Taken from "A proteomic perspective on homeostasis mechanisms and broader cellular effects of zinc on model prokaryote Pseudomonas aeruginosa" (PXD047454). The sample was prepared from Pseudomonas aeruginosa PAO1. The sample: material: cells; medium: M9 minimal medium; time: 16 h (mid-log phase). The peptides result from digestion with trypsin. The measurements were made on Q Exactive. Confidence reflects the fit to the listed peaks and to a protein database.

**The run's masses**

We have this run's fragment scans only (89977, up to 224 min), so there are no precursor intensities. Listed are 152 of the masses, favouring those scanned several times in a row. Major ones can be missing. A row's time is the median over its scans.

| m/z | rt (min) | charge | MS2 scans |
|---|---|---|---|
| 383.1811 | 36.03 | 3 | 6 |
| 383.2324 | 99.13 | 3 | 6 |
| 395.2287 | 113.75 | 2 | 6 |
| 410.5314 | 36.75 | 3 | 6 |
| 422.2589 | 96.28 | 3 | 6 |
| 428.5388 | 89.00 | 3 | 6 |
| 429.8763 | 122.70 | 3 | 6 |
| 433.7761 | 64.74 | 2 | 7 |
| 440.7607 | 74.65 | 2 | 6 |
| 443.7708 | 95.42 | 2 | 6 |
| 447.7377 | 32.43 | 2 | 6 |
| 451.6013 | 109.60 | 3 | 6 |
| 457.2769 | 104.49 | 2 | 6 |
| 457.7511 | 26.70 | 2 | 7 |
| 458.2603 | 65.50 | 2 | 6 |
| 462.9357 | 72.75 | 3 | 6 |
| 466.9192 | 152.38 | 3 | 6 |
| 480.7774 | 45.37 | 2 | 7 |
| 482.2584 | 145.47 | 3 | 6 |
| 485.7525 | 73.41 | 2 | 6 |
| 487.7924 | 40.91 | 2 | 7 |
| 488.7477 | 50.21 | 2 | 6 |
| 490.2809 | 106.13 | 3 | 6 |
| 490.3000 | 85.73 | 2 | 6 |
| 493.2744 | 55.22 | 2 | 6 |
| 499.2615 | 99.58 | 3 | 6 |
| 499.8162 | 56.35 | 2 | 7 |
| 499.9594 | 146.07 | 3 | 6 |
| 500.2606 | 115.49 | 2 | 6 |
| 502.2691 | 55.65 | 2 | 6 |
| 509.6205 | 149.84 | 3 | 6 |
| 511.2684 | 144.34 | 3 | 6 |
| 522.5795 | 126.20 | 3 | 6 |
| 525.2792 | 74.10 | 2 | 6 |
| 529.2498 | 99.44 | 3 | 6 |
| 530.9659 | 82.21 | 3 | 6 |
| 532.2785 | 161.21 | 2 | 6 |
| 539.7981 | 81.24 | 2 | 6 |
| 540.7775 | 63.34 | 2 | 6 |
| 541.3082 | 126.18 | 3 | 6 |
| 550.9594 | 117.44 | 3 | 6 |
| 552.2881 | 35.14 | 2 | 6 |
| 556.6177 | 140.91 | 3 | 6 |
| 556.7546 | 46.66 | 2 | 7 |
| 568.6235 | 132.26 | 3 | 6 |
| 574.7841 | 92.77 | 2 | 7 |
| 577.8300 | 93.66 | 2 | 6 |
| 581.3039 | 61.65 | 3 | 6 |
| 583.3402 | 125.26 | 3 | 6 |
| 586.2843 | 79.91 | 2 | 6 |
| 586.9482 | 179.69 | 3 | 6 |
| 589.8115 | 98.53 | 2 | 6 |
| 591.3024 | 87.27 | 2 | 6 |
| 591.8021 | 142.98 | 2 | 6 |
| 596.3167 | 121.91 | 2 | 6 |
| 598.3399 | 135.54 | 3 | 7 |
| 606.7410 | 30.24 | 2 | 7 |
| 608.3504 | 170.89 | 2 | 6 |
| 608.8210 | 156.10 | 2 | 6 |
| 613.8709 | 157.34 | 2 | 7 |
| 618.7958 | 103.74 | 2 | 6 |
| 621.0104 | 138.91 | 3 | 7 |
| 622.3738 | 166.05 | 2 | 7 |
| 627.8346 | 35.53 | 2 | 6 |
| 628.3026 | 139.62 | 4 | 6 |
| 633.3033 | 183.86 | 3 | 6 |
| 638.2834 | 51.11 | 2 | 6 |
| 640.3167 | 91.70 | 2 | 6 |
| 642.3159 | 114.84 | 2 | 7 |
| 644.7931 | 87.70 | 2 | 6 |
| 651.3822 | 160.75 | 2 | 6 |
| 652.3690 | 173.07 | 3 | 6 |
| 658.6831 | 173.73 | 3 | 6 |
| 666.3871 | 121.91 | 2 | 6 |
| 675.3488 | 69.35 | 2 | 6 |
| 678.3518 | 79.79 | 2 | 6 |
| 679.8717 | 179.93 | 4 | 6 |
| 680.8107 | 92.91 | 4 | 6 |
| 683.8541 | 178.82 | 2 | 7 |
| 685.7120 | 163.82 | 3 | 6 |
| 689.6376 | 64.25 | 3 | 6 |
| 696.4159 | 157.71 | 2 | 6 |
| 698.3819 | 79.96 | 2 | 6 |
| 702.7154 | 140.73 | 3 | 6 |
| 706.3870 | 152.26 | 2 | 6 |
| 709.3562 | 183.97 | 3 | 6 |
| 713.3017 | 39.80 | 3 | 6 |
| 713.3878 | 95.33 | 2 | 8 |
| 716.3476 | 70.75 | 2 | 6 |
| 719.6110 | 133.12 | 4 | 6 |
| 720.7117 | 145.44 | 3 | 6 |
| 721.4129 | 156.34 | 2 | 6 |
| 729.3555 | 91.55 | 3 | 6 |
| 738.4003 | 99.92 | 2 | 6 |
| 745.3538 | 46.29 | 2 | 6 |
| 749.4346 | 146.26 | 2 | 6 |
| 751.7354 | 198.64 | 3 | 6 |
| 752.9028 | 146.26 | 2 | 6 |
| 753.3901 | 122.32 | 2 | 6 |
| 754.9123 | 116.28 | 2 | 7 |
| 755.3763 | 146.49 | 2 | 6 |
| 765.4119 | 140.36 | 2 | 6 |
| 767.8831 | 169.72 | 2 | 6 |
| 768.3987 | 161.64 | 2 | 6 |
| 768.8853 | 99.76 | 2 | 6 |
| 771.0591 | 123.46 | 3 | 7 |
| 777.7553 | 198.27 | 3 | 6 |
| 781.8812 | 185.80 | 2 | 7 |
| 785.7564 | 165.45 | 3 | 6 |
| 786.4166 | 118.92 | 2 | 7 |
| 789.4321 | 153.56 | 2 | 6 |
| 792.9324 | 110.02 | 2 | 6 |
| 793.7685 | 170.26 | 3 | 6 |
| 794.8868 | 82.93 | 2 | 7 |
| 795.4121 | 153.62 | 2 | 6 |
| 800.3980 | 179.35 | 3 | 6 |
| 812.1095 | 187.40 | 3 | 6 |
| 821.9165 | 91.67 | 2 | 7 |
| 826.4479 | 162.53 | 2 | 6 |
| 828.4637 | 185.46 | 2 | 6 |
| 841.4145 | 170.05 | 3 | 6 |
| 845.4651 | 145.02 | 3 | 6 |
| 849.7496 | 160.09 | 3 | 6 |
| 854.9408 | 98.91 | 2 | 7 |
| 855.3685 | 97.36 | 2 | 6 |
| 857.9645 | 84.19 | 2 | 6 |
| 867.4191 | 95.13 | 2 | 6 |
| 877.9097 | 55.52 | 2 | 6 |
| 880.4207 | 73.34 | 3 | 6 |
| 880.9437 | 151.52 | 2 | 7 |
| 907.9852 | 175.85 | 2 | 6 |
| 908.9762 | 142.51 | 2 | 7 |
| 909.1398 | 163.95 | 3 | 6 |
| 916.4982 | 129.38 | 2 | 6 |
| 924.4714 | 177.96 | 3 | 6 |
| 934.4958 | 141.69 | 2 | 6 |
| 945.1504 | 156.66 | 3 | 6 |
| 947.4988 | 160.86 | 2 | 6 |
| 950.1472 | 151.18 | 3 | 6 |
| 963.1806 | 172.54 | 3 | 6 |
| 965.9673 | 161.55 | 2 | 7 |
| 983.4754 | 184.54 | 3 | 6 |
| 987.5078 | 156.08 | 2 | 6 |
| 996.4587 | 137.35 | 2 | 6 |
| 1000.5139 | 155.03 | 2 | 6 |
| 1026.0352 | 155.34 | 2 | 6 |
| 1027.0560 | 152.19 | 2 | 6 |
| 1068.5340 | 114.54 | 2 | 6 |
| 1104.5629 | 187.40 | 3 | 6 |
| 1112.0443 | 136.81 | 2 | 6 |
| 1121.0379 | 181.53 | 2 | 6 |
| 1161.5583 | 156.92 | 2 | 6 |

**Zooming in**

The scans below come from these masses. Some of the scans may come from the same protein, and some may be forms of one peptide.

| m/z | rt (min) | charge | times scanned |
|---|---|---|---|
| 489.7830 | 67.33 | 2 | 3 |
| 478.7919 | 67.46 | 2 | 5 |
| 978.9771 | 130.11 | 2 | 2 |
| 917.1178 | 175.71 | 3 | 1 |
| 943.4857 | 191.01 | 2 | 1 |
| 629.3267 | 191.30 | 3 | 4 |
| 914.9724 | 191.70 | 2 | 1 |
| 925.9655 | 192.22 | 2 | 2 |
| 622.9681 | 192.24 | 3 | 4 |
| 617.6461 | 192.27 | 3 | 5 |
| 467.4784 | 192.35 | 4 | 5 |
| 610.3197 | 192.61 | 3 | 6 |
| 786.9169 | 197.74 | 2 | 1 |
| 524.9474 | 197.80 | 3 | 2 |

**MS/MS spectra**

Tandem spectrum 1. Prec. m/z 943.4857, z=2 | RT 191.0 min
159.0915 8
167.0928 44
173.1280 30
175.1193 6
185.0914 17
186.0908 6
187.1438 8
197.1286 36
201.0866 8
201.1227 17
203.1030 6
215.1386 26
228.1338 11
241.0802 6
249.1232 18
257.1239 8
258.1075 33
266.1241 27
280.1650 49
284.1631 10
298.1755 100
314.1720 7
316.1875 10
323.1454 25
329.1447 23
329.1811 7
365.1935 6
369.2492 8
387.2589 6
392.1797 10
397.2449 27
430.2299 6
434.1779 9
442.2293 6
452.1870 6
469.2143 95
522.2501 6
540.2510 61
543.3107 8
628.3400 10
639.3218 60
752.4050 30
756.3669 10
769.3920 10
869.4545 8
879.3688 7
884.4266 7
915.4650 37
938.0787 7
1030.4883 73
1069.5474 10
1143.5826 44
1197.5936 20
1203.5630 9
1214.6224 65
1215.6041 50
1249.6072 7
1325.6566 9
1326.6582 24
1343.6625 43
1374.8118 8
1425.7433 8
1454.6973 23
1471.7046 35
Fragment ions:
| m/z | ion |
|---|---|
| 469.2143 | y3 +H[+57.0215]QQ |
| 540.2510 | y4 +A |
| 639.3218 | y5 +V |
| 752.4050 | y6 +I |
| 915.4650 | y7 +Y |
| 1030.4883 | y8 +D |
| 1143.5826 | y9 +I |
| 1214.6224 | y10 +A |
| 1343.6625 | y11 +E |
| 1471.7046 | y12 +Q |
| 215.1386 | b2 +IT |
| 316.1875 | b3 +T |
| 543.3107 | b5 +VQ |
| 257.1239 | y2-H2O |
| 258.1075 | y2-NH3 |
| 452.1870 | y3-NH3 |
| 1197.5936 | y10-NH3 |
| 1325.6566 | y11-H2O |
| 1326.6582 | y11-NH3 |
| 1454.6973 | y12-NH3 |
| 197.1286 | b2-H2O |
| 298.1755 | b3-H2O |
| 397.2449 | b4-H2O |
| 187.1438 | a2 |
| 173.1280 | int(TV-CO) |
| 185.0914 | int(TT-H2O) |
| 201.0866 | int(EA) |
| 201.1227 | int(TV) |
| 203.1030 | int(TT) |
| 228.1338 | int(VQ) |
| 266.1241 | int(AH[+57.0215]) |
| 314.1720 | int(EAI) |
| 323.1454 | int(H[+57.0215]Q) |
| 329.1447 | int(QEA) |
| 329.1811 | int(TVQ) |
| 365.1935 | int(VAH[+57.0215]) |
| 392.1797 | int(IDY) |
| 430.2299 | int(TTVQ) |
| 442.2293 | int(QEAI) |
Candidates, best first:
1. ITTVQEAIDYIVAH[+57.0215]QQ [moderate]
Protein: Acyl carrier protein 1 (acpP1, O54439), if the peptide is right

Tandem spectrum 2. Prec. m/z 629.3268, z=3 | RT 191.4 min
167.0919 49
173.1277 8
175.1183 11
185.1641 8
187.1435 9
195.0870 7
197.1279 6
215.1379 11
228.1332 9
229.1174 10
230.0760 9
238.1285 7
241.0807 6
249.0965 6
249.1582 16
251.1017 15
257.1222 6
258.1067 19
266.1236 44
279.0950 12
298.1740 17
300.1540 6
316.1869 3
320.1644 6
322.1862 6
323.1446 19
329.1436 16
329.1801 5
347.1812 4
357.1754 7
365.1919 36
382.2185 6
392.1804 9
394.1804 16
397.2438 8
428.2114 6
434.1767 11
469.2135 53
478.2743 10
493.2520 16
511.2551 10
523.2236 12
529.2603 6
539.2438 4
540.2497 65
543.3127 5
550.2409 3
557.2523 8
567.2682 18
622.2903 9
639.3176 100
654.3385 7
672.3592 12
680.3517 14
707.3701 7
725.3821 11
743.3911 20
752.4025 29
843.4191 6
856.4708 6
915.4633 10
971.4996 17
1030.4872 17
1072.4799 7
Fragment ions:
| m/z | ion |
|---|---|
| 469.2135 | y3 +H[+57.0215]QQ |
| 540.2497 | y4 +A |
| 639.3176 | y5 +V |
| 320.1644 | y5(2+) |
| 752.4025 | y6 +I |
| 915.4633 | y7 +Y |
| 1030.4872 | y8 +D |
| 215.1379 | b2 +IT |
| 316.1869 | b3 +T |
| 543.3127 | b5 +VQ |
| 672.3592 | b6 +E |
| 743.3911 | b7 +A |
| 856.4708 | b8 +I |
| 971.4996 | b9 +D |
| 257.1222 | y2-H2O |
| 258.1067 | y2-NH3 |
| 523.2236 | y4-NH3 |
| 622.2903 | y5-NH3 |
| 197.1279 | b2-H2O |
| 298.1740 | b3-H2O |
| 397.2438 | b4-H2O |
| 654.3385 | b6-H2O |
| 725.3821 | b7-H2O |
| 187.1435 | a2 |
| 228.1332 | int(VQ) |
| 229.1174 | int(ID) |
| 238.1285 | int(AH[+57.0215]-CO) |
| 251.1017 | int(DY-CO) |
| 266.1236 | int(AH[+57.0215]) |
| 279.0950 | int(DY) |
| 300.1540 | int(AID) |
| 323.1446 | int(H[+57.0215]Q) |
| 329.1436 | int(QEA) |
| 329.1801 | int(TVQ) |
| 357.1754 | int(VQE) |
| 365.1919 | int(VAH[+57.0215]) |
| 392.1804 | int(IDY) |
| 394.1804 | int(AH[+57.0215]Q) |
| 428.2114 | int(VQEA) |
| 478.2743 | int(IVAH[+57.0215]) |
| 493.2520 | int(VAH[+57.0215]Q) |
Candidates, best first:
1. ITTVQEAIDYIVAH[+57.0215]QQ [moderate]
Protein: Acyl carrier protein 1 (acpP1, O54439), if the peptide is right

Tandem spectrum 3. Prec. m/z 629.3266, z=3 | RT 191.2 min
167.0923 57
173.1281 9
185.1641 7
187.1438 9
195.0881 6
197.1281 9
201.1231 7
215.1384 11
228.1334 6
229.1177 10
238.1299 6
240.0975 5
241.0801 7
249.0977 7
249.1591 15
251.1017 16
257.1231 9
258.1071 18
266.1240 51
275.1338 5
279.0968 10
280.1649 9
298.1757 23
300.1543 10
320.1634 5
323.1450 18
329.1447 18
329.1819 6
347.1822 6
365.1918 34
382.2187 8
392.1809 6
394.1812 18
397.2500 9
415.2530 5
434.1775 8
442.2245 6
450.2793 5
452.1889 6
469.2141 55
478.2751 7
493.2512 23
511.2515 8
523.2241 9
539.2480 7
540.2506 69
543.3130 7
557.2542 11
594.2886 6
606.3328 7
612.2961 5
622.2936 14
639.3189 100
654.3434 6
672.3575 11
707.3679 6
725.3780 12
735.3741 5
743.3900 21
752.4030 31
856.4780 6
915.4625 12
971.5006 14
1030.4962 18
Fragment ions:
| m/z | ion |
|---|---|
| 275.1338 | y2 +QQ |
| 469.2141 | y3 +H[+57.0215] |
| 540.2506 | y4 +A |
| 639.3189 | y5 +V |
| 320.1634 | y5(2+) |
| 752.4030 | y6 +I |
| 915.4625 | y7 +Y |
| 1030.4962 | y8 +D |
| 215.1384 | b2 +IT |
| 415.2530 | b4 +TV |
| 543.3130 | b5 +Q |
| 672.3575 | b6 +E |
| 743.3900 | b7 +A |
| 856.4780 | b8 +I |
| 971.5006 | b9 +D |
| 257.1231 | y2-H2O |
| 258.1071 | y2-NH3 |
| 452.1889 | y3-NH3 |
| 523.2241 | y4-NH3 |
| 622.2936 | y5-NH3 |
| 735.3741 | y6-NH3 |
| 197.1281 | b2-H2O |
| 298.1757 | b3-H2O |
| 654.3434 | b6-H2O |
| 725.3780 | b7-H2O |
| 187.1438 | a2 |
| 173.1281 | int(TV-CO) |
| 201.1231 | int(TV) |
| 228.1334 | int(VQ) |
| 229.1177 | int(ID) |
| 238.1299 | int(AH[+57.0215]-CO) |
| 251.1017 | int(DY-CO) |
| 266.1240 | int(AH[+57.0215]) |
| 279.0968 | int(DY) |
| 300.1543 | int(AID) |
| 323.1450 | int(H[+57.0215]Q) |
| 329.1447 | int(QEA) |
| 329.1819 | int(TVQ) |
| 365.1918 | int(VAH[+57.0215]) |
| 392.1809 | int(IDY) |
| 394.1812 | int(AH[+57.0215]Q) |
| 478.2751 | int(IVAH[+57.0215]) |
| 493.2512 | int(VAH[+57.0215]Q) |
Candidates, best first:
1. ITTVQEAIDYIVAH[+57.0215]QQ [strong]
Protein: Acyl carrier protein 1 (acpP1, O54439)

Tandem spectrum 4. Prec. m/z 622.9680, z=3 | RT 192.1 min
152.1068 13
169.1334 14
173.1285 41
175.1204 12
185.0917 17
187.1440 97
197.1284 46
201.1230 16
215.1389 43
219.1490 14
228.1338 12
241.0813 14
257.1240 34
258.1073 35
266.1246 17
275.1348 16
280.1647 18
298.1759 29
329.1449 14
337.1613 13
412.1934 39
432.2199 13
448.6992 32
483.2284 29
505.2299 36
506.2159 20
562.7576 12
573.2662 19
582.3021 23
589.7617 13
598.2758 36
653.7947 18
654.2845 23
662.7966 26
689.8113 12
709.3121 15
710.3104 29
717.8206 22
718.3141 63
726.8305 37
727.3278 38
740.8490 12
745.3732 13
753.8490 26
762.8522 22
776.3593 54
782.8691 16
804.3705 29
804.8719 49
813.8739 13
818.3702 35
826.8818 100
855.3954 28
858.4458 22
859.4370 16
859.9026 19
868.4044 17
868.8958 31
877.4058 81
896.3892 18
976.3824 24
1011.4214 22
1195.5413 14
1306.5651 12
Relative to scan 3, this peptide measures about 19.08 Da lighter. Recurring here: scan 3's b2 and y2. Moved by the same mass: that scan's y8 to 1011.4214.
Fragment ions:
| m/z | ion |
|---|---|
| 275.1348 | y2 +QQ |
| 412.1934 | y3 +H |
| 483.2284 | y4 +A |
| 582.3021 | y5 +V |
| 858.4458 | y7 +YI |
| 1011.4214 | y8 +D[+37.9469] |
| 506.2159 | y8(2+) |
| 562.7576 | y9(2+) +I |
| 1195.5413 | y10 +A |
| 598.2758 | y10(2+) |
| 662.7966 | y11(2+) +E |
| 726.8305 | y12(2+) +Q |
| 776.3593 | y13(2+) +V |
| 826.8818 | y14(2+) +T |
| 877.4058 | y15(2+) +T |
| 215.1389 | b2 +IT |
| 257.1240 | y2-H2O |
| 258.1073 | y2-NH3 |
| 589.7617 | y10-NH3(2+) |
| 1306.5651 | y11-H2O |
| 653.7947 | y11-H2O(2+) |
| 654.2845 | y11-NH3(2+) |
| 717.8206 | y12-H2O(2+) |
| 718.3141 | y12-NH3(2+) |
| 818.3702 | y14-NH3(2+) |
| 868.4044 | y15-H2O(2+) |
| 868.8958 | y15-NH3(2+) |
| 197.1284 | b2-H2O |
| 298.1759 | b3-H2O |
| 187.1440 | a2 |
| 173.1285 | int(TV-CO) |
| 201.1230 | int(TV) |
| 228.1338 | int(VQ) |
| 266.1246 | int(HQ) |
| 329.1449 | int(QEA) |
| 337.1613 | int(AHQ) |
| 727.3278 | y12(2+) M+1 |
Candidates, best first:
1. ITTVQEAIDYIVAHQQ with a calcium ion in place of two protons (+37.947 Da) (unlocalised) [strong]
Protein: Acyl carrier protein 1 (acpP1, O54439)

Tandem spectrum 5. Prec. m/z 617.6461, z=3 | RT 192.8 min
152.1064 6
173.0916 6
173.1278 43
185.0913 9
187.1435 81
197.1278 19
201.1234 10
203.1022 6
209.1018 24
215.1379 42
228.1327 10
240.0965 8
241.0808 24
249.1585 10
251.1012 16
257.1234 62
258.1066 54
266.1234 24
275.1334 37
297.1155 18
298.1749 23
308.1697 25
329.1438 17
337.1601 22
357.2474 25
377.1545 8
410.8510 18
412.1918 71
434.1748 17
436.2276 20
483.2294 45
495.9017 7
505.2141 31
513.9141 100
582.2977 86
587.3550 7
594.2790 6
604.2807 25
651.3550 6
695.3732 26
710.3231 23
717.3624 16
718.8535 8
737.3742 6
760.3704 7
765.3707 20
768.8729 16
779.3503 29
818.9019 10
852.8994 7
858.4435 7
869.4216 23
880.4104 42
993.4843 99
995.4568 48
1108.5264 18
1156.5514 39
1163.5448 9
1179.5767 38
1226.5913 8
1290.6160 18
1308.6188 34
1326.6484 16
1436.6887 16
Against scan 3, this peptide measures about 35.04 Da lighter. Recurring here: scan 3's b2 and y2. Shifted by that mass: scan 3's y8 to 995.4568.
Fragment ions:
| m/z | ion |
|---|---|
| 275.1334 | y2 +QQ |
| 412.1918 | y3 +H |
| 483.2294 | y4 +A |
| 582.2977 | y5 +V |
| 695.3732 | y6 +I |
| 858.4435 | y7 +Y |
| 995.4568 | y8 +D[+21.9819] |
| 1108.5264 | y9 +I |
| 1179.5767 | y10 +A |
| 1308.6188 | y11 +E |
| 1436.6887 | y12 +Q |
| 718.8535 | y12(2+) |
| 818.9019 | y14(2+) +TV |
| 869.4216 | y15(2+) +T |
| 215.1379 | b2 +IT |
| 993.4843 | b9 |
| 1156.5514 | b10 +Y |
| 257.1234 | y2-H2O |
| 258.1066 | y2-NH3 |
| 1290.6160 | y11-H2O |
| 710.3231 | y12-NH3(2+) |
| 197.1278 | b2-H2O |
| 298.1749 | b3-H2O |
| 187.1435 | a2 |
| 173.1278 | int(TV-CO) |
| 185.0913 | int(TT-H2O) |
| 201.1234 | int(TV) |
| 203.1022 | int(TT) |
| 209.1018 | int(AH) |
| 228.1327 | int(VQ) |
| 251.1012 | int(ID[+21.9819]) |
| 266.1234 | int(HQ) |
| 308.1697 | int(VAH) |
| 329.1438 | int(QEA) |
| 337.1601 | int(AHQ) |
| 436.2276 | int(VAHQ) |
Candidates, best first:
1. ITTVQEAIDYIVAHQQ with a sodium ion in place of a proton (+21.982 Da) (unlocalised) [strong]
Protein: Acyl carrier protein 1 (acpP1, O54439)

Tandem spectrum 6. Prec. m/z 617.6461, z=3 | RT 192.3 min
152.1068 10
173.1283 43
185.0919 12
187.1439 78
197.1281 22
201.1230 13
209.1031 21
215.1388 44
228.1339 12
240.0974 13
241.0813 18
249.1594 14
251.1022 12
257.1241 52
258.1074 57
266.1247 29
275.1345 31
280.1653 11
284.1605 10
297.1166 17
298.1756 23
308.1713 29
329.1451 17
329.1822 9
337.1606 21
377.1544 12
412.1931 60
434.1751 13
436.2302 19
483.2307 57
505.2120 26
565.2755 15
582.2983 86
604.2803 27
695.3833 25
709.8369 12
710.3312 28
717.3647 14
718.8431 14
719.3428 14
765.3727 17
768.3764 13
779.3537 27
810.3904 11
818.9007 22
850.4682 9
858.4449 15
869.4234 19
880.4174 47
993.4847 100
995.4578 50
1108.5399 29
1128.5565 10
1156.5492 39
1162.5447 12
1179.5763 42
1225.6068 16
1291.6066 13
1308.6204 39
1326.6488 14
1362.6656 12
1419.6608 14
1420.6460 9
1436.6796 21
The same precursor as scan 5. Recurring here: scan 5's y8, y9, y10, y11, y12, y12(2+), y14(2+) and y15(2+).
Fragment ions:
| m/z | ion |
|---|---|
| 275.1345 | y2 +QQ |
| 412.1931 | y3 +H |
| 483.2307 | y4 +A |
| 582.2983 | y5 +V |
| 695.3833 | y6 +I |
| 858.4449 | y7 +Y |
| 995.4578 | y8 +D[+21.9819] |
| 1108.5399 | y9 +I |
| 1179.5763 | y10 +A |
| 1308.6204 | y11 +E |
| 1436.6796 | y12 +Q |
| 718.8431 | y12(2+) |
| 768.3764 | y13(2+) +V |
| 818.9007 | y14(2+) +T |
| 869.4234 | y15(2+) +T |
| 215.1388 | b2 +IT |
| 993.4847 | b9 |
| 1156.5492 | b10 +Y |
| 257.1241 | y2-H2O |
| 258.1074 | y2-NH3 |
| 565.2755 | y5-NH3 |
| 1162.5447 | y10-NH3 |
| 1419.6608 | y12-NH3 |
| 709.8369 | y12-H2O(2+) |
| 710.3312 | y12-NH3(2+) |
| 810.3904 | y14-NH3(2+) |
| 197.1281 | b2-H2O |
| 298.1756 | b3-H2O |
| 187.1439 | a2 |
| 1128.5565 | a10 |
| 173.1283 | int(TV-CO) |
| 201.1230 | int(TV) |
| 209.1031 | int(AH) |
| 228.1339 | int(VQ) |
| 251.1022 | int(ID[+21.9819]) |
| 266.1247 | int(HQ) |
| 308.1713 | int(VAH) |
| 329.1451 | int(QEA) |
| 329.1822 | int(TVQ) |
| 337.1606 | int(AHQ) |
| 436.2302 | int(VAHQ) |
| 719.3428 | y12(2+) M+1 |
Candidates, best first:
1. ITTVQEAIDYIVAHQQ + a sodium ion in place of a proton (+21.982 Da) (site open) [strong]
Protein: Acyl carrier protein 1 (acpP1, O54439)

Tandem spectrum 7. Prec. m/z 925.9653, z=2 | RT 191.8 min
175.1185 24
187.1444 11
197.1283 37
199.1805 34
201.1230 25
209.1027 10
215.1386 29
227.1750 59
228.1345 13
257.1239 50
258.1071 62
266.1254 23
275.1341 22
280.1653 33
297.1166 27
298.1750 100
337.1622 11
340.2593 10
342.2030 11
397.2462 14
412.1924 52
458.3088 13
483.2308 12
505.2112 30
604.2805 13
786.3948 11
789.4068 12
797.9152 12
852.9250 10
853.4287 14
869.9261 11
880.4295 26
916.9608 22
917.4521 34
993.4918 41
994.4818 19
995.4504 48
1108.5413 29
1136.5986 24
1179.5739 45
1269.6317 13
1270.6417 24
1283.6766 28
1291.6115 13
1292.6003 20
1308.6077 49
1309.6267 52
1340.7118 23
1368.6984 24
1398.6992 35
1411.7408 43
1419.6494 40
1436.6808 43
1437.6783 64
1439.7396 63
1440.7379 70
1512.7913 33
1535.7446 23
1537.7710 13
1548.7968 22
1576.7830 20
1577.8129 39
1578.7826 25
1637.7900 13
The same neutral mass as scan 5, in a different charge state. Recurring here: scan 5's y2, y3, y4, y8, y9, y10, y11 and y12.
Fragment ions:
| m/z | ion |
|---|---|
| 275.1341 | y2 +QQ |
| 412.1924 | y3 +H |
| 483.2308 | y4 +A |
| 995.4504 | y8 |
| 1108.5413 | y9 +I |
| 1179.5739 | y10 +A |
| 1308.6077 | y11 +E |
| 1436.6808 | y12 +Q |
| 1535.7446 | y13 +V |
| 215.1386 | b2 +IT |
| 993.4918 | b9 |
| 1269.6317 | b11 +YI |
| 1368.6984 | b12 +V |
| 1439.7396 | b13 +A |
| 1576.7830 | b14 +H |
| 852.9250 | b15(2+) +Q |
| 257.1239 | y2-H2O |
| 258.1071 | y2-NH3 |
| 1419.6494 | y12-NH3 |
| 197.1283 | b2-H2O |
| 298.1750 | b3-H2O |
| 397.2462 | b4-H2O |
| 187.1444 | a2 |
| 1340.7118 | a12 |
| 1411.7408 | a13 |
| 1548.7968 | a14 |
| 916.9608 | parent-H2O(2+) |
| 917.4521 | parent-NH3(2+) |
| 201.1230 | int(TV) |
| 209.1027 | int(AH) |
| 228.1345 | int(VQ) |
| 266.1254 | int(HQ) |
| 337.1622 | int(AHQ) |
| 853.4287 | b15(2+) M+1 |
| 1437.6783 | y12 M+1 |
| 1440.7379 | b13 M+1 |
Candidates, best first:
1. ITTVQEAIDYIVAHQQ and a sodium ion in place of a proton (+21.982 Da), position not fixed by the fragments [strong]
Protein: Acyl carrier protein 1 (acpP1, O54439)

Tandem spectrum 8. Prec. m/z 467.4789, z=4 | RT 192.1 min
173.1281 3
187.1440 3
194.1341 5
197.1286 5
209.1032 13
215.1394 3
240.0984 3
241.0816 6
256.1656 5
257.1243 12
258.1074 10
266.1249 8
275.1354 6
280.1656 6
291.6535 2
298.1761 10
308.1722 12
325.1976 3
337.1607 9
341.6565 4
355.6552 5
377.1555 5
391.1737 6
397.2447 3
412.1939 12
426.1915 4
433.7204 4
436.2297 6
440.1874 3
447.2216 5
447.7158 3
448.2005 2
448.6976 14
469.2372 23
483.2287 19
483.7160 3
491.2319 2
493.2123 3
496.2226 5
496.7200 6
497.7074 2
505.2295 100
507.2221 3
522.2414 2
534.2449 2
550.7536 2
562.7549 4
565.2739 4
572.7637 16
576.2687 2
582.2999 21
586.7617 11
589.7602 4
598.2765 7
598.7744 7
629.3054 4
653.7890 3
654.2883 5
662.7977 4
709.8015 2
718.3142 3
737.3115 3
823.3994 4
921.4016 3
Fragment ions: no assignments
Candidates, best first: none found

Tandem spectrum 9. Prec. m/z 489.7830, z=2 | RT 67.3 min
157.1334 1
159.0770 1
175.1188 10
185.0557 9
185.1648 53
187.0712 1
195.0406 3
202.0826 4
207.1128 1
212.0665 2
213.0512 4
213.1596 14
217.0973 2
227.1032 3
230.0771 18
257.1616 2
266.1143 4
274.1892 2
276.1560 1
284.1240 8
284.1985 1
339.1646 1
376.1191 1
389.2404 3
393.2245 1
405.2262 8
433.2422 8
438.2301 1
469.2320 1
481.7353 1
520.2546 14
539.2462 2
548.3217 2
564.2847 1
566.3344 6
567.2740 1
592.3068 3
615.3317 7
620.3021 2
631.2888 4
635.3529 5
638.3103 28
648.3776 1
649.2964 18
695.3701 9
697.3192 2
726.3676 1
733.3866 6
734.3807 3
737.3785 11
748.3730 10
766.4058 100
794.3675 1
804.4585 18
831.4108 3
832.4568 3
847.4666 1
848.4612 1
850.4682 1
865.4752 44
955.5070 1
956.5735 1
Fragment ions:
| m/z | ion |
|---|---|
| 695.3701 | y6 |
| 766.4058 | y7 +A |
| 865.4752 | y8 +V |
| 433.2422 | y8(2+) |
| 213.1596 | b2 +IV |
| 284.1985 | b3 +A |
| 733.3866 | b7 |
| 832.4568 | b8 +V |
| 847.4666 | y8-H2O |
| 185.1648 | a2 |
| 804.4585 | a8 |
Candidates, best first:
1. IVAEQLGVK, carrying a sodium ion in place of a proton (+21.982 Da) at an undetermined site [strong]
Protein: Acyl carrier protein 1 (acpP1, O54439)

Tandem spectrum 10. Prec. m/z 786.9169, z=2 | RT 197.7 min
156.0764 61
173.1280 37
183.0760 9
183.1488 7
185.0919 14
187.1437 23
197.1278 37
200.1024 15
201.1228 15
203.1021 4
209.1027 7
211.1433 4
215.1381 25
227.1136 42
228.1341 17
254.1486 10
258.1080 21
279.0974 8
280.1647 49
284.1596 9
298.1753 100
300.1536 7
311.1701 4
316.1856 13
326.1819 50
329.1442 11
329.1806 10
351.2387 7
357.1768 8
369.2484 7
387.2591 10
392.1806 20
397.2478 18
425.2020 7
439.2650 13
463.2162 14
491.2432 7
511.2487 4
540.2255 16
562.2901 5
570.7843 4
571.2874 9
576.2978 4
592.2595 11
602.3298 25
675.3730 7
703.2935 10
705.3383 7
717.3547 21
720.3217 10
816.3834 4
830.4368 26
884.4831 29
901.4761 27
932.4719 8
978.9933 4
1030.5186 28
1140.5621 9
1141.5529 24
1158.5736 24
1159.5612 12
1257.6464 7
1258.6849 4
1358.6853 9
Relative to scan 3, the neutral mass is about 313.14 Da lighter. Shared peaks include that scan's b2. Shifted by that mass: scan 3's y3 to 156.0764 (y1 here), y4 to 227.1136 (y2 here), y5 to 326.1819 (y3 here), y6 to 439.2650 (y4 here), y7 to 602.3298 (y5 here).
Fragment ions:
| m/z | ion |
|---|---|
| 156.0764 | y1 +H |
| 227.1136 | y2 +A |
| 326.1819 | y3 +V |
| 439.2650 | y4 +I |
| 602.3298 | y5 +Y |
| 717.3547 | y6 +D |
| 830.4368 | y7 +I |
| 901.4761 | y8 +A |
| 1030.5186 | y9 +E |
| 1158.5736 | y10 +Q |
| 1257.6464 | y11 +V |
| 1358.6853 | y12 +T |
| 215.1381 | b2 +IT |
| 316.1856 | b3 +T |
| 209.1027 | y2-H2O |
| 1140.5621 | y10-H2O |
| 1141.5529 | y10-NH3 |
| 570.7843 | y10-H2O(2+) |
| 197.1278 | b2-H2O |
| 298.1753 | b3-H2O |
| 397.2478 | b4-H2O |
| 187.1437 | a2 |
| 173.1280 | int(TV-CO) |
| 185.0919 | int(TT-H2O) |
| 201.1228 | int(TV) |
| 203.1021 | int(TT) |
| 228.1341 | int(VQ) |
| 258.1080 | int(QE) |
| 279.0974 | int(DY) |
| 300.1536 | int(AID) |
| 311.1701 | int(TVQ-H2O) |
| 329.1442 | int(QEA) |
| 329.1806 | int(TVQ) |
| 357.1768 | int(VQE) |
| 392.1806 | int(IDY) |
| 463.2162 | int(AIDY) |
Candidates, best first:
1. ITTVQEAIDYIVAH [very strong]
Protein: Acyl carrier protein 1 (acpP1, O54439)

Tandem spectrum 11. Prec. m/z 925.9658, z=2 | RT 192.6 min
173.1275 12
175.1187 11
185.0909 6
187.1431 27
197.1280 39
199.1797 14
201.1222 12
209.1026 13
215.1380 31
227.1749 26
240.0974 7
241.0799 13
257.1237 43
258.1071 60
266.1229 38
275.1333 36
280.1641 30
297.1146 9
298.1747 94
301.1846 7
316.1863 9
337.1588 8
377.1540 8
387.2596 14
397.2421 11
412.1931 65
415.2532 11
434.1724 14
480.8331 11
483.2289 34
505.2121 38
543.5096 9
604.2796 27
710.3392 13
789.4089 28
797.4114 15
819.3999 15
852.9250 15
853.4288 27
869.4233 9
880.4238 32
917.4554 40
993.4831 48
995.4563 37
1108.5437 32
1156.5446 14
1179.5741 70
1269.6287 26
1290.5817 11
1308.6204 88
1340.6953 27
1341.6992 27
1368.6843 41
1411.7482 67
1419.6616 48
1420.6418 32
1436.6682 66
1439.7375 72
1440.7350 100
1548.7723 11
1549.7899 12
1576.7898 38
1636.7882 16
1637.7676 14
Same neutral mass as scan 5, in a different charge state and at about the same time. Recurring here: scan 5's y3, y4, y8, y9, y10, y11, y12 and y15(2+).
Fragment ions:
| m/z | ion |
|---|---|
| 275.1333 | y2 +QQ |
| 412.1931 | y3 +H |
| 483.2289 | y4 +A |
| 995.4563 | y8 |
| 1108.5437 | y9 +I |
| 1179.5741 | y10 +A |
| 1308.6204 | y11 +E |
| 1436.6682 | y12 +Q |
| 1636.7882 | y14 +TV |
| 869.4233 | y15(2+) +T |
| 215.1380 | b2 +IT |
| 316.1863 | b3 +T |
| 415.2532 | b4 +V |
| 993.4831 | b9 |
| 1156.5446 | b10 +Y |
| 1269.6287 | b11 +I |
| 1368.6843 | b12 +V |
| 1439.7375 | b13 +A |
| 1576.7898 | b14 +H |
| 852.9250 | b15(2+) +Q |
| 257.1237 | y2-H2O |
| 258.1071 | y2-NH3 |
| 1419.6616 | y12-NH3 |
| 197.1280 | b2-H2O |
| 298.1747 | b3-H2O |
| 397.2421 | b4-H2O |
| 187.1431 | a2 |
| 387.2596 | a4 |
| 1340.6953 | a12 |
| 1411.7482 | a13 |
| 917.4554 | parent-NH3(2+) |
| 173.1275 | int(TV-CO) |
| 201.1222 | int(TV) |
| 209.1026 | int(AH) |
| 266.1229 | int(HQ) |
| 337.1588 | int(AHQ) |
| 853.4288 | b15(2+) M+1 |
| 1341.6992 | a12 M+1 |
| 1440.7350 | b13 M+1 |
Candidates, best first:
1. ITTVQEAIDYIVAHQQ plus a sodium ion in place of a proton (+21.982 Da), site not determined [strong]
Protein: Acyl carrier protein 1 (acpP1, O54439)

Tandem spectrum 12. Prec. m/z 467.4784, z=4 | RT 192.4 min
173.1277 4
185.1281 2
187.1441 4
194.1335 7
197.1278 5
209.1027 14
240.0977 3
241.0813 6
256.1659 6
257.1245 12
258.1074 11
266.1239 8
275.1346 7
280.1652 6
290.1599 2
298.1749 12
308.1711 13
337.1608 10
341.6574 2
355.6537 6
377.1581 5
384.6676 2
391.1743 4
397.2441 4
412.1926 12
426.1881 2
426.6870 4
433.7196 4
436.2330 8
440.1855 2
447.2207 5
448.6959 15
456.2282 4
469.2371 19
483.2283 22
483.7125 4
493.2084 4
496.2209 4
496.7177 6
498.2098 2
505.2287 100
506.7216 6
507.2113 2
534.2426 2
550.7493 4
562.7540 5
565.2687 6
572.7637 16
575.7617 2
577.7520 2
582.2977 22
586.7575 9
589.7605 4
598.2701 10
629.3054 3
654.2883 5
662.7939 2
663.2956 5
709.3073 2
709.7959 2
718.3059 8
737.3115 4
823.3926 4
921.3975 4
Fragment ions:
| m/z | ion |
|---|---|
| 275.1346 | y2 +QQ |
| 412.1926 | y3 +H |
| 483.2283 | y4 +A |
| 582.2977 | y5 +V |
| 562.7540 | y9(2+) |
| 598.2701 | y10(2+) +A |
| 662.7939 | y11(2+) +E |
| 257.1245 | y2-H2O |
| 258.1074 | y2-NH3 |
| 565.2687 | y5-NH3 |
| 589.7605 | y10-NH3(2+) |
| 718.3059 | y12-NH3(2+) |
| 197.1278 | b2-H2O |
| 298.1749 | b3-H2O |
| 397.2441 | b4-H2O |
| 187.1441 | a2 |
| 308.1711 | int(VAH) |
| 337.1608 | int(AHQ) |
Candidates, best first:
1. ITTVQEAIDYIVAHQQ and a calcium ion in place of two protons (+37.947 Da), position not fixed by the fragments [weak]
Protein: Acyl carrier protein 1 (acpP1, O54439), if the peptide is right

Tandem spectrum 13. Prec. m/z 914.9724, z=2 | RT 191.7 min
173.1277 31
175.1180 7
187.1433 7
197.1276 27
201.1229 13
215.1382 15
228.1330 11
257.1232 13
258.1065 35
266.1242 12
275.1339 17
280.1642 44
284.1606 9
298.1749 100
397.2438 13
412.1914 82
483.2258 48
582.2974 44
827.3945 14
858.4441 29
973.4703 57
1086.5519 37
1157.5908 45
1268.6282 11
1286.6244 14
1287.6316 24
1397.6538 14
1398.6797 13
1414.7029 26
Compared with scan 3, this peptide measures about 57.03 Da lighter. Recurring here: that scan's b2 and y2. Shifted by that mass: scan 3's y3 to 412.1914, y4 to 483.2258, y5 to 582.2974, y7 to 858.4441, y8 to 973.4703.
Fragment ions:
| m/z | ion |
|---|---|
| 275.1339 | y2 +QQ |
| 412.1914 | y3 +H |
| 483.2258 | y4 +A |
| 582.2974 | y5 +V |
| 858.4441 | y7 +YI |
| 973.4703 | y8 +D |
| 1086.5519 | y9 +I |
| 1157.5908 | y10 +A |
| 1286.6244 | y11 +E |
| 1414.7029 | y12 +Q |
| 215.1382 | b2 +IT |
| 257.1232 | y2-H2O |
| 258.1065 | y2-NH3 |
| 1268.6282 | y11-H2O |
| 1397.6538 | y12-NH3 |
| 197.1276 | b2-H2O |
| 298.1749 | b3-H2O |
| 397.2438 | b4-H2O |
| 187.1433 | a2 |
| 173.1277 | int(TV-CO) |
| 201.1229 | int(TV) |
| 228.1330 | int(VQ) |
| 266.1242 | int(HQ) |
Candidates, best first:
1. ITTVQEAIDYIVAHQQ [very strong]
Protein: Acyl carrier protein 1 (acpP1, O54439)

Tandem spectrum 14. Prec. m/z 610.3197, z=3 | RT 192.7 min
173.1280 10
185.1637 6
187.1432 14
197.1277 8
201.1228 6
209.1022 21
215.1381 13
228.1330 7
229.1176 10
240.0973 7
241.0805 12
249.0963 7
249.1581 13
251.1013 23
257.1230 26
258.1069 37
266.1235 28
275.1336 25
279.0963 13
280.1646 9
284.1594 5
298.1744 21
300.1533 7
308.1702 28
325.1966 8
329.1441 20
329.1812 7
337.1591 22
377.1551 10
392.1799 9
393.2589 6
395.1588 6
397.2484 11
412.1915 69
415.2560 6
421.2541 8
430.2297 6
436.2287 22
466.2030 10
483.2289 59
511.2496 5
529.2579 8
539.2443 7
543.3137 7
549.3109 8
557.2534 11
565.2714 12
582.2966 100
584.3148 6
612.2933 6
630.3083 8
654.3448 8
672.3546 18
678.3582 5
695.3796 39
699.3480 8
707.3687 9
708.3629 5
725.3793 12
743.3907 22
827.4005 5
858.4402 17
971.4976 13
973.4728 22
Same neutral mass as scan 13, at another charge. The peaks in common include scan 13's b2, y2, y3, y4, y5, y7 and y8.
Fragment ions:
| m/z | ion |
|---|---|
| 275.1336 | y2 +QQ |
| 412.1915 | y3 +H |
| 483.2289 | y4 +A |
| 582.2966 | y5 +V |
| 695.3796 | y6 +I |
| 858.4402 | y7 +Y |
| 973.4728 | y8 +D |
| 215.1381 | b2 +IT |
| 415.2560 | b4 +TV |
| 543.3137 | b5 +Q |
| 672.3546 | b6 +E |
| 743.3907 | b7 +A |
| 971.4976 | b9 +ID |
| 257.1230 | y2-H2O |
| 258.1069 | y2-NH3 |
| 466.2030 | y4-NH3 |
| 565.2714 | y5-NH3 |
| 678.3582 | y6-NH3 |
| 197.1277 | b2-H2O |
| 298.1744 | b3-H2O |
| 654.3448 | b6-H2O |
| 725.3793 | b7-H2O |
| 187.1432 | a2 |
| 173.1280 | int(TV-CO) |
| 201.1228 | int(TV) |
| 209.1022 | int(AH) |
| 228.1330 | int(VQ) |
| 229.1176 | int(ID) |
| 251.1013 | int(DY-CO) |
| 266.1235 | int(HQ) |
| 279.0963 | int(DY) |
| 300.1533 | int(AID) |
| 308.1702 | int(VAH) |
| 329.1441 | int(QEA) |
| 329.1812 | int(TVQ) |
| 337.1591 | int(AHQ) |
| 392.1799 | int(IDY) |
| 421.2541 | int(IVAH) |
| 430.2297 | int(TTVQ) |
| 436.2287 | int(VAHQ) |
Candidates, best first:
1. ITTVQEAIDYIVAHQQ [very strong]
Protein: Acyl carrier protein 1 (acpP1, O54439)

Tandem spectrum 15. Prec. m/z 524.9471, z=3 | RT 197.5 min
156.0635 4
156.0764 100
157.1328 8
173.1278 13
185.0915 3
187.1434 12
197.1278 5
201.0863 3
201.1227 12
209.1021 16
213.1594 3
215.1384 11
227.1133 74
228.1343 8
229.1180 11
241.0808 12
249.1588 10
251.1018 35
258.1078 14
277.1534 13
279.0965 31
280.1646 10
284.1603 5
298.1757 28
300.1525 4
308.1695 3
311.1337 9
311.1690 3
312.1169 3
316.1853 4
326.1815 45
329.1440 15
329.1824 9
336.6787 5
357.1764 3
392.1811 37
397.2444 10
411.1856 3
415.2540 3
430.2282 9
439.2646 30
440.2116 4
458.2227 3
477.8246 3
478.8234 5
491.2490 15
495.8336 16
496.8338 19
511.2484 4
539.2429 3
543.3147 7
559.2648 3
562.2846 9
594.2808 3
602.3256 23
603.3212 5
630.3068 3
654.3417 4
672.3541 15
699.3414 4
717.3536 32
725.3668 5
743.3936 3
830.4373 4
The same neutral mass as scan 10, in a different charge state and at about the same time. Shared peaks include scan 10's b3, y1, y2, y3, y4, y5, y6 and y7.
Fragment ions:
| m/z | ion |
|---|---|
| 156.0764 | y1 +H |
| 227.1133 | y2 +A |
| 326.1815 | y3 +V |
| 439.2646 | y4 +I |
| 602.3256 | y5 +Y |
| 717.3536 | y6 +D |
| 830.4373 | y7 +I |
| 215.1384 | b2 +IT |
| 316.1853 | b3 +T |
| 415.2540 | b4 +V |
| 543.3147 | b5 +Q |
| 672.3541 | b6 +E |
| 743.3936 | b7 +A |
| 209.1021 | y2-H2O |
| 308.1695 | y3-H2O |
| 699.3414 | y6-H2O |
| 197.1278 | b2-H2O |
| 298.1757 | b3-H2O |
| 397.2444 | b4-H2O |
| 654.3417 | b6-H2O |
| 187.1434 | a2 |
| 173.1278 | int(TV-CO) |
| 201.0863 | int(EA) |
| 201.1227 | int(TV) |
| 213.1594 | int(IV) |
| 228.1343 | int(VQ) |
| 229.1180 | int(ID) |
| 249.1588 | int(YI-CO) |
| 251.1018 | int(DY-CO) |
| 258.1078 | int(QE) |
| 277.1534 | int(YI) |
| 279.0965 | int(DY) |
| 300.1525 | int(AID) |
| 311.1337 | int(QEA-H2O) |
| 311.1690 | int(TVQ-H2O) |
| 329.1440 | int(QEA) |
| 329.1824 | int(TVQ) |
| 357.1764 | int(VQE) |
| 392.1811 | int(IDY) |
| 430.2282 | int(TTVQ) |
| 458.2227 | int(TVQE) |
| 491.2490 | int(DYIV) |
Candidates, best first:
1. ITTVQEAIDYIVAH [very strong]
Protein: Acyl carrier protein 1 (acpP1, O54439)

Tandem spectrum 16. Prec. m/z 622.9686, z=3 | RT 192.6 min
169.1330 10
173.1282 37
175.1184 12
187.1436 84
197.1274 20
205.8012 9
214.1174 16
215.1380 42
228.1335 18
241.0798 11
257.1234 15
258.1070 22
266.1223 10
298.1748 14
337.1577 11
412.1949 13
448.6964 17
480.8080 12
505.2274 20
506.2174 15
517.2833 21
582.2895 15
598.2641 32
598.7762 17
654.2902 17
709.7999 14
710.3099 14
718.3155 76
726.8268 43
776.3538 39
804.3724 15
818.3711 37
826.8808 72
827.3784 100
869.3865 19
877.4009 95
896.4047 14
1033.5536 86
The same neutral mass and time as scan 4, whose y3, y5, y8(2+), y10(2+), y12(2+), y13(2+), y14(2+) and y15(2+) recur. So this is probably the same peptide, although on its own this scan gives no match.
Fragment ions: no assignments
Candidates, best first: unassigned

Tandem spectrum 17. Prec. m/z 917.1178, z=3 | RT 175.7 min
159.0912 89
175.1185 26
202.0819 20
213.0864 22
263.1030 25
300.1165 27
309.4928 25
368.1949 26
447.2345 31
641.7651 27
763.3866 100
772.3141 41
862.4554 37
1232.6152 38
Fragment ions:
| m/z | ion |
|---|---|
| 175.1185 | y1 +R |
| 763.3866 | y7 |
| 862.4554 | y8 +V |
| 447.2345 | b3 +FLW |
| 213.0864 | int(PD) |
| 300.1165 | int(SPD) |
| 159.0912 | immonium W |
Candidates, best first:
1. FLWVPNGVDSSDISPDSAVSSSDLVR [weak]
Protein: Probable glycosyl transferase WbpJ (wbpJ, Q9HZ80), if the peptide is right

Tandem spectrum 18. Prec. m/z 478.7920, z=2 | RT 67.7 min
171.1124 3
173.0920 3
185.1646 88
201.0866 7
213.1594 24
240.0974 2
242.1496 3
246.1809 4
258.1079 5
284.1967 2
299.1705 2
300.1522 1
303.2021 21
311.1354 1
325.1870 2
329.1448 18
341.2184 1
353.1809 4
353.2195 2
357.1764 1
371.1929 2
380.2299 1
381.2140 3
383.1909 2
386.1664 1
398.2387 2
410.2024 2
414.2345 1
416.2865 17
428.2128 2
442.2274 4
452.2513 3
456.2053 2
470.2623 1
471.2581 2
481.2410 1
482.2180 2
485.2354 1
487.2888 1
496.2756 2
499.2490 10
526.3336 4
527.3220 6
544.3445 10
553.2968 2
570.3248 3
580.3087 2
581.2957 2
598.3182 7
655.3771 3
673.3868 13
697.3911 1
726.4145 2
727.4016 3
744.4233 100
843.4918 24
Compared with scan 9, the neutral mass is about 21.98 Da lighter. Recurring here: scan 9's b2 and b3. Shifted by that mass: that scan's y6 to 673.3868, y7 to 744.4233, y8 to 843.4918.
Fragment ions:
| m/z | ion |
|---|---|
| 246.1809 | y2 +VK |
| 303.2021 | y3 +G |
| 416.2865 | y4 +L |
| 544.3445 | y5 +Q |
| 673.3868 | y6 +E |
| 744.4233 | y7 +A |
| 843.4918 | y8 +V |
| 213.1594 | b2 +IV |
| 284.1967 | b3 +A |
| 527.3220 | y5-NH3 |
| 655.3771 | y6-H2O |
| 726.4145 | y7-H2O |
| 727.4016 | y7-NH3 |
| 185.1646 | a2 |
| 171.1124 | int(VA) |
| 173.0920 | int(AE-CO) |
| 201.0866 | int(AE) |
| 240.0974 | int(EQ-H2O) |
| 242.1496 | int(QL) |
| 258.1079 | int(EQ) |
| 299.1705 | int(QLG) |
| 300.1522 | int(VAE) |
| 311.1354 | int(AEQ-H2O) |
| 329.1448 | int(AEQ) |
| 353.1809 | int(EQL-H2O) |
| 371.1929 | int(EQL) |
| 398.2387 | int(QLGV) |
| 428.2128 | int(VAEQ) |
| 442.2274 | int(AEQL) |
Candidates, best first:
1. IVAEQLGVK [very strong]
Protein: Acyl carrier protein 1 (acpP1, O54439)

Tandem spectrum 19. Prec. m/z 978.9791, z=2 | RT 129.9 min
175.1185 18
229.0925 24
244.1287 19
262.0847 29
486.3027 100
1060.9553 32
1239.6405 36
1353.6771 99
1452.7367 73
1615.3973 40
Fragment ions:
| m/z | ion |
|---|---|
| 175.1185 | y1 +R |
| 486.3027 | y4 +PTL |
| 1239.6405 | y11 |
| 1353.6771 | y12 +N |
| 1452.7367 | y13 +V |
| 244.1287 | b3 +SGV |
| 262.0847 | int(TC[+57.0215]) |
Candidates, best first:
1. SGVTC[+57.0215]VNGAEYAYVPTLR [strong]
Protein: Probable glycosyl transferase WbpJ (wbpJ, Q9HZ80)

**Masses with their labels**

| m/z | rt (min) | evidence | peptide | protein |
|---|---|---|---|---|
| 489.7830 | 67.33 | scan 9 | IVAEQLGVK plus a sodium ion in place of a proton (+21.982 Da), site not determined | acpP1 |
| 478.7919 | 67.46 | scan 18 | IVAEQLGVK | acpP1 |
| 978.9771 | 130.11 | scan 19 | SGVTC[+57.0215]VNGAEYAYVPTLR | wbpJ |
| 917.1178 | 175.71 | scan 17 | FLWVPNGVDSSDISPDSAVSSSDLVR (uncertain) | wbpJ, if the peptide is right |
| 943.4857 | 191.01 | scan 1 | ITTVQEAIDYIVAH[+57.0215]QQ (uncertain) | acpP1, if the peptide is right |
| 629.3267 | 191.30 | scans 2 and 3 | ITTVQEAIDYIVAH[+57.0215]QQ | acpP1 |
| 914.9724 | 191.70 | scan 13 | ITTVQEAIDYIVAHQQ | acpP1 |
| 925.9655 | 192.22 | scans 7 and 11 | ITTVQEAIDYIVAHQQ and a sodium ion in place of a proton (+21.982 Da), position not fixed by the fragments | acpP1 |
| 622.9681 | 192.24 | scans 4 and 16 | ITTVQEAIDYIVAHQQ + a calcium ion in place of two protons (+37.947 Da) (site open) | acpP1 |
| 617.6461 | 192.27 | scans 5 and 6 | ITTVQEAIDYIVAHQQ with a sodium ion in place of a proton (+21.982 Da); the site is not settled | acpP1 |
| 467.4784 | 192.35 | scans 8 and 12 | ITTVQEAIDYIVAHQQ and a calcium ion in place of two protons (+37.947 Da), position not fixed by the fragments (only a guess) | acpP1, if the peptide is right |
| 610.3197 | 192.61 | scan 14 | ITTVQEAIDYIVAHQQ | acpP1 |
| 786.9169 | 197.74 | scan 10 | ITTVQEAIDYIVAH | acpP1 |
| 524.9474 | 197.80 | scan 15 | ITTVQEAIDYIVAH | acpP1 |

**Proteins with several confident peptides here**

- Scans 3, 4, 5, 6, 7, 9, 10, 11, 13, 14, 15 and 18: 3 peptides of Acyl carrier protein 1 (acpP1, O54439). These scans cover residues 11-19 and 63-78 of its 78 residues. Scans 1, 2 and 12 may belong here too.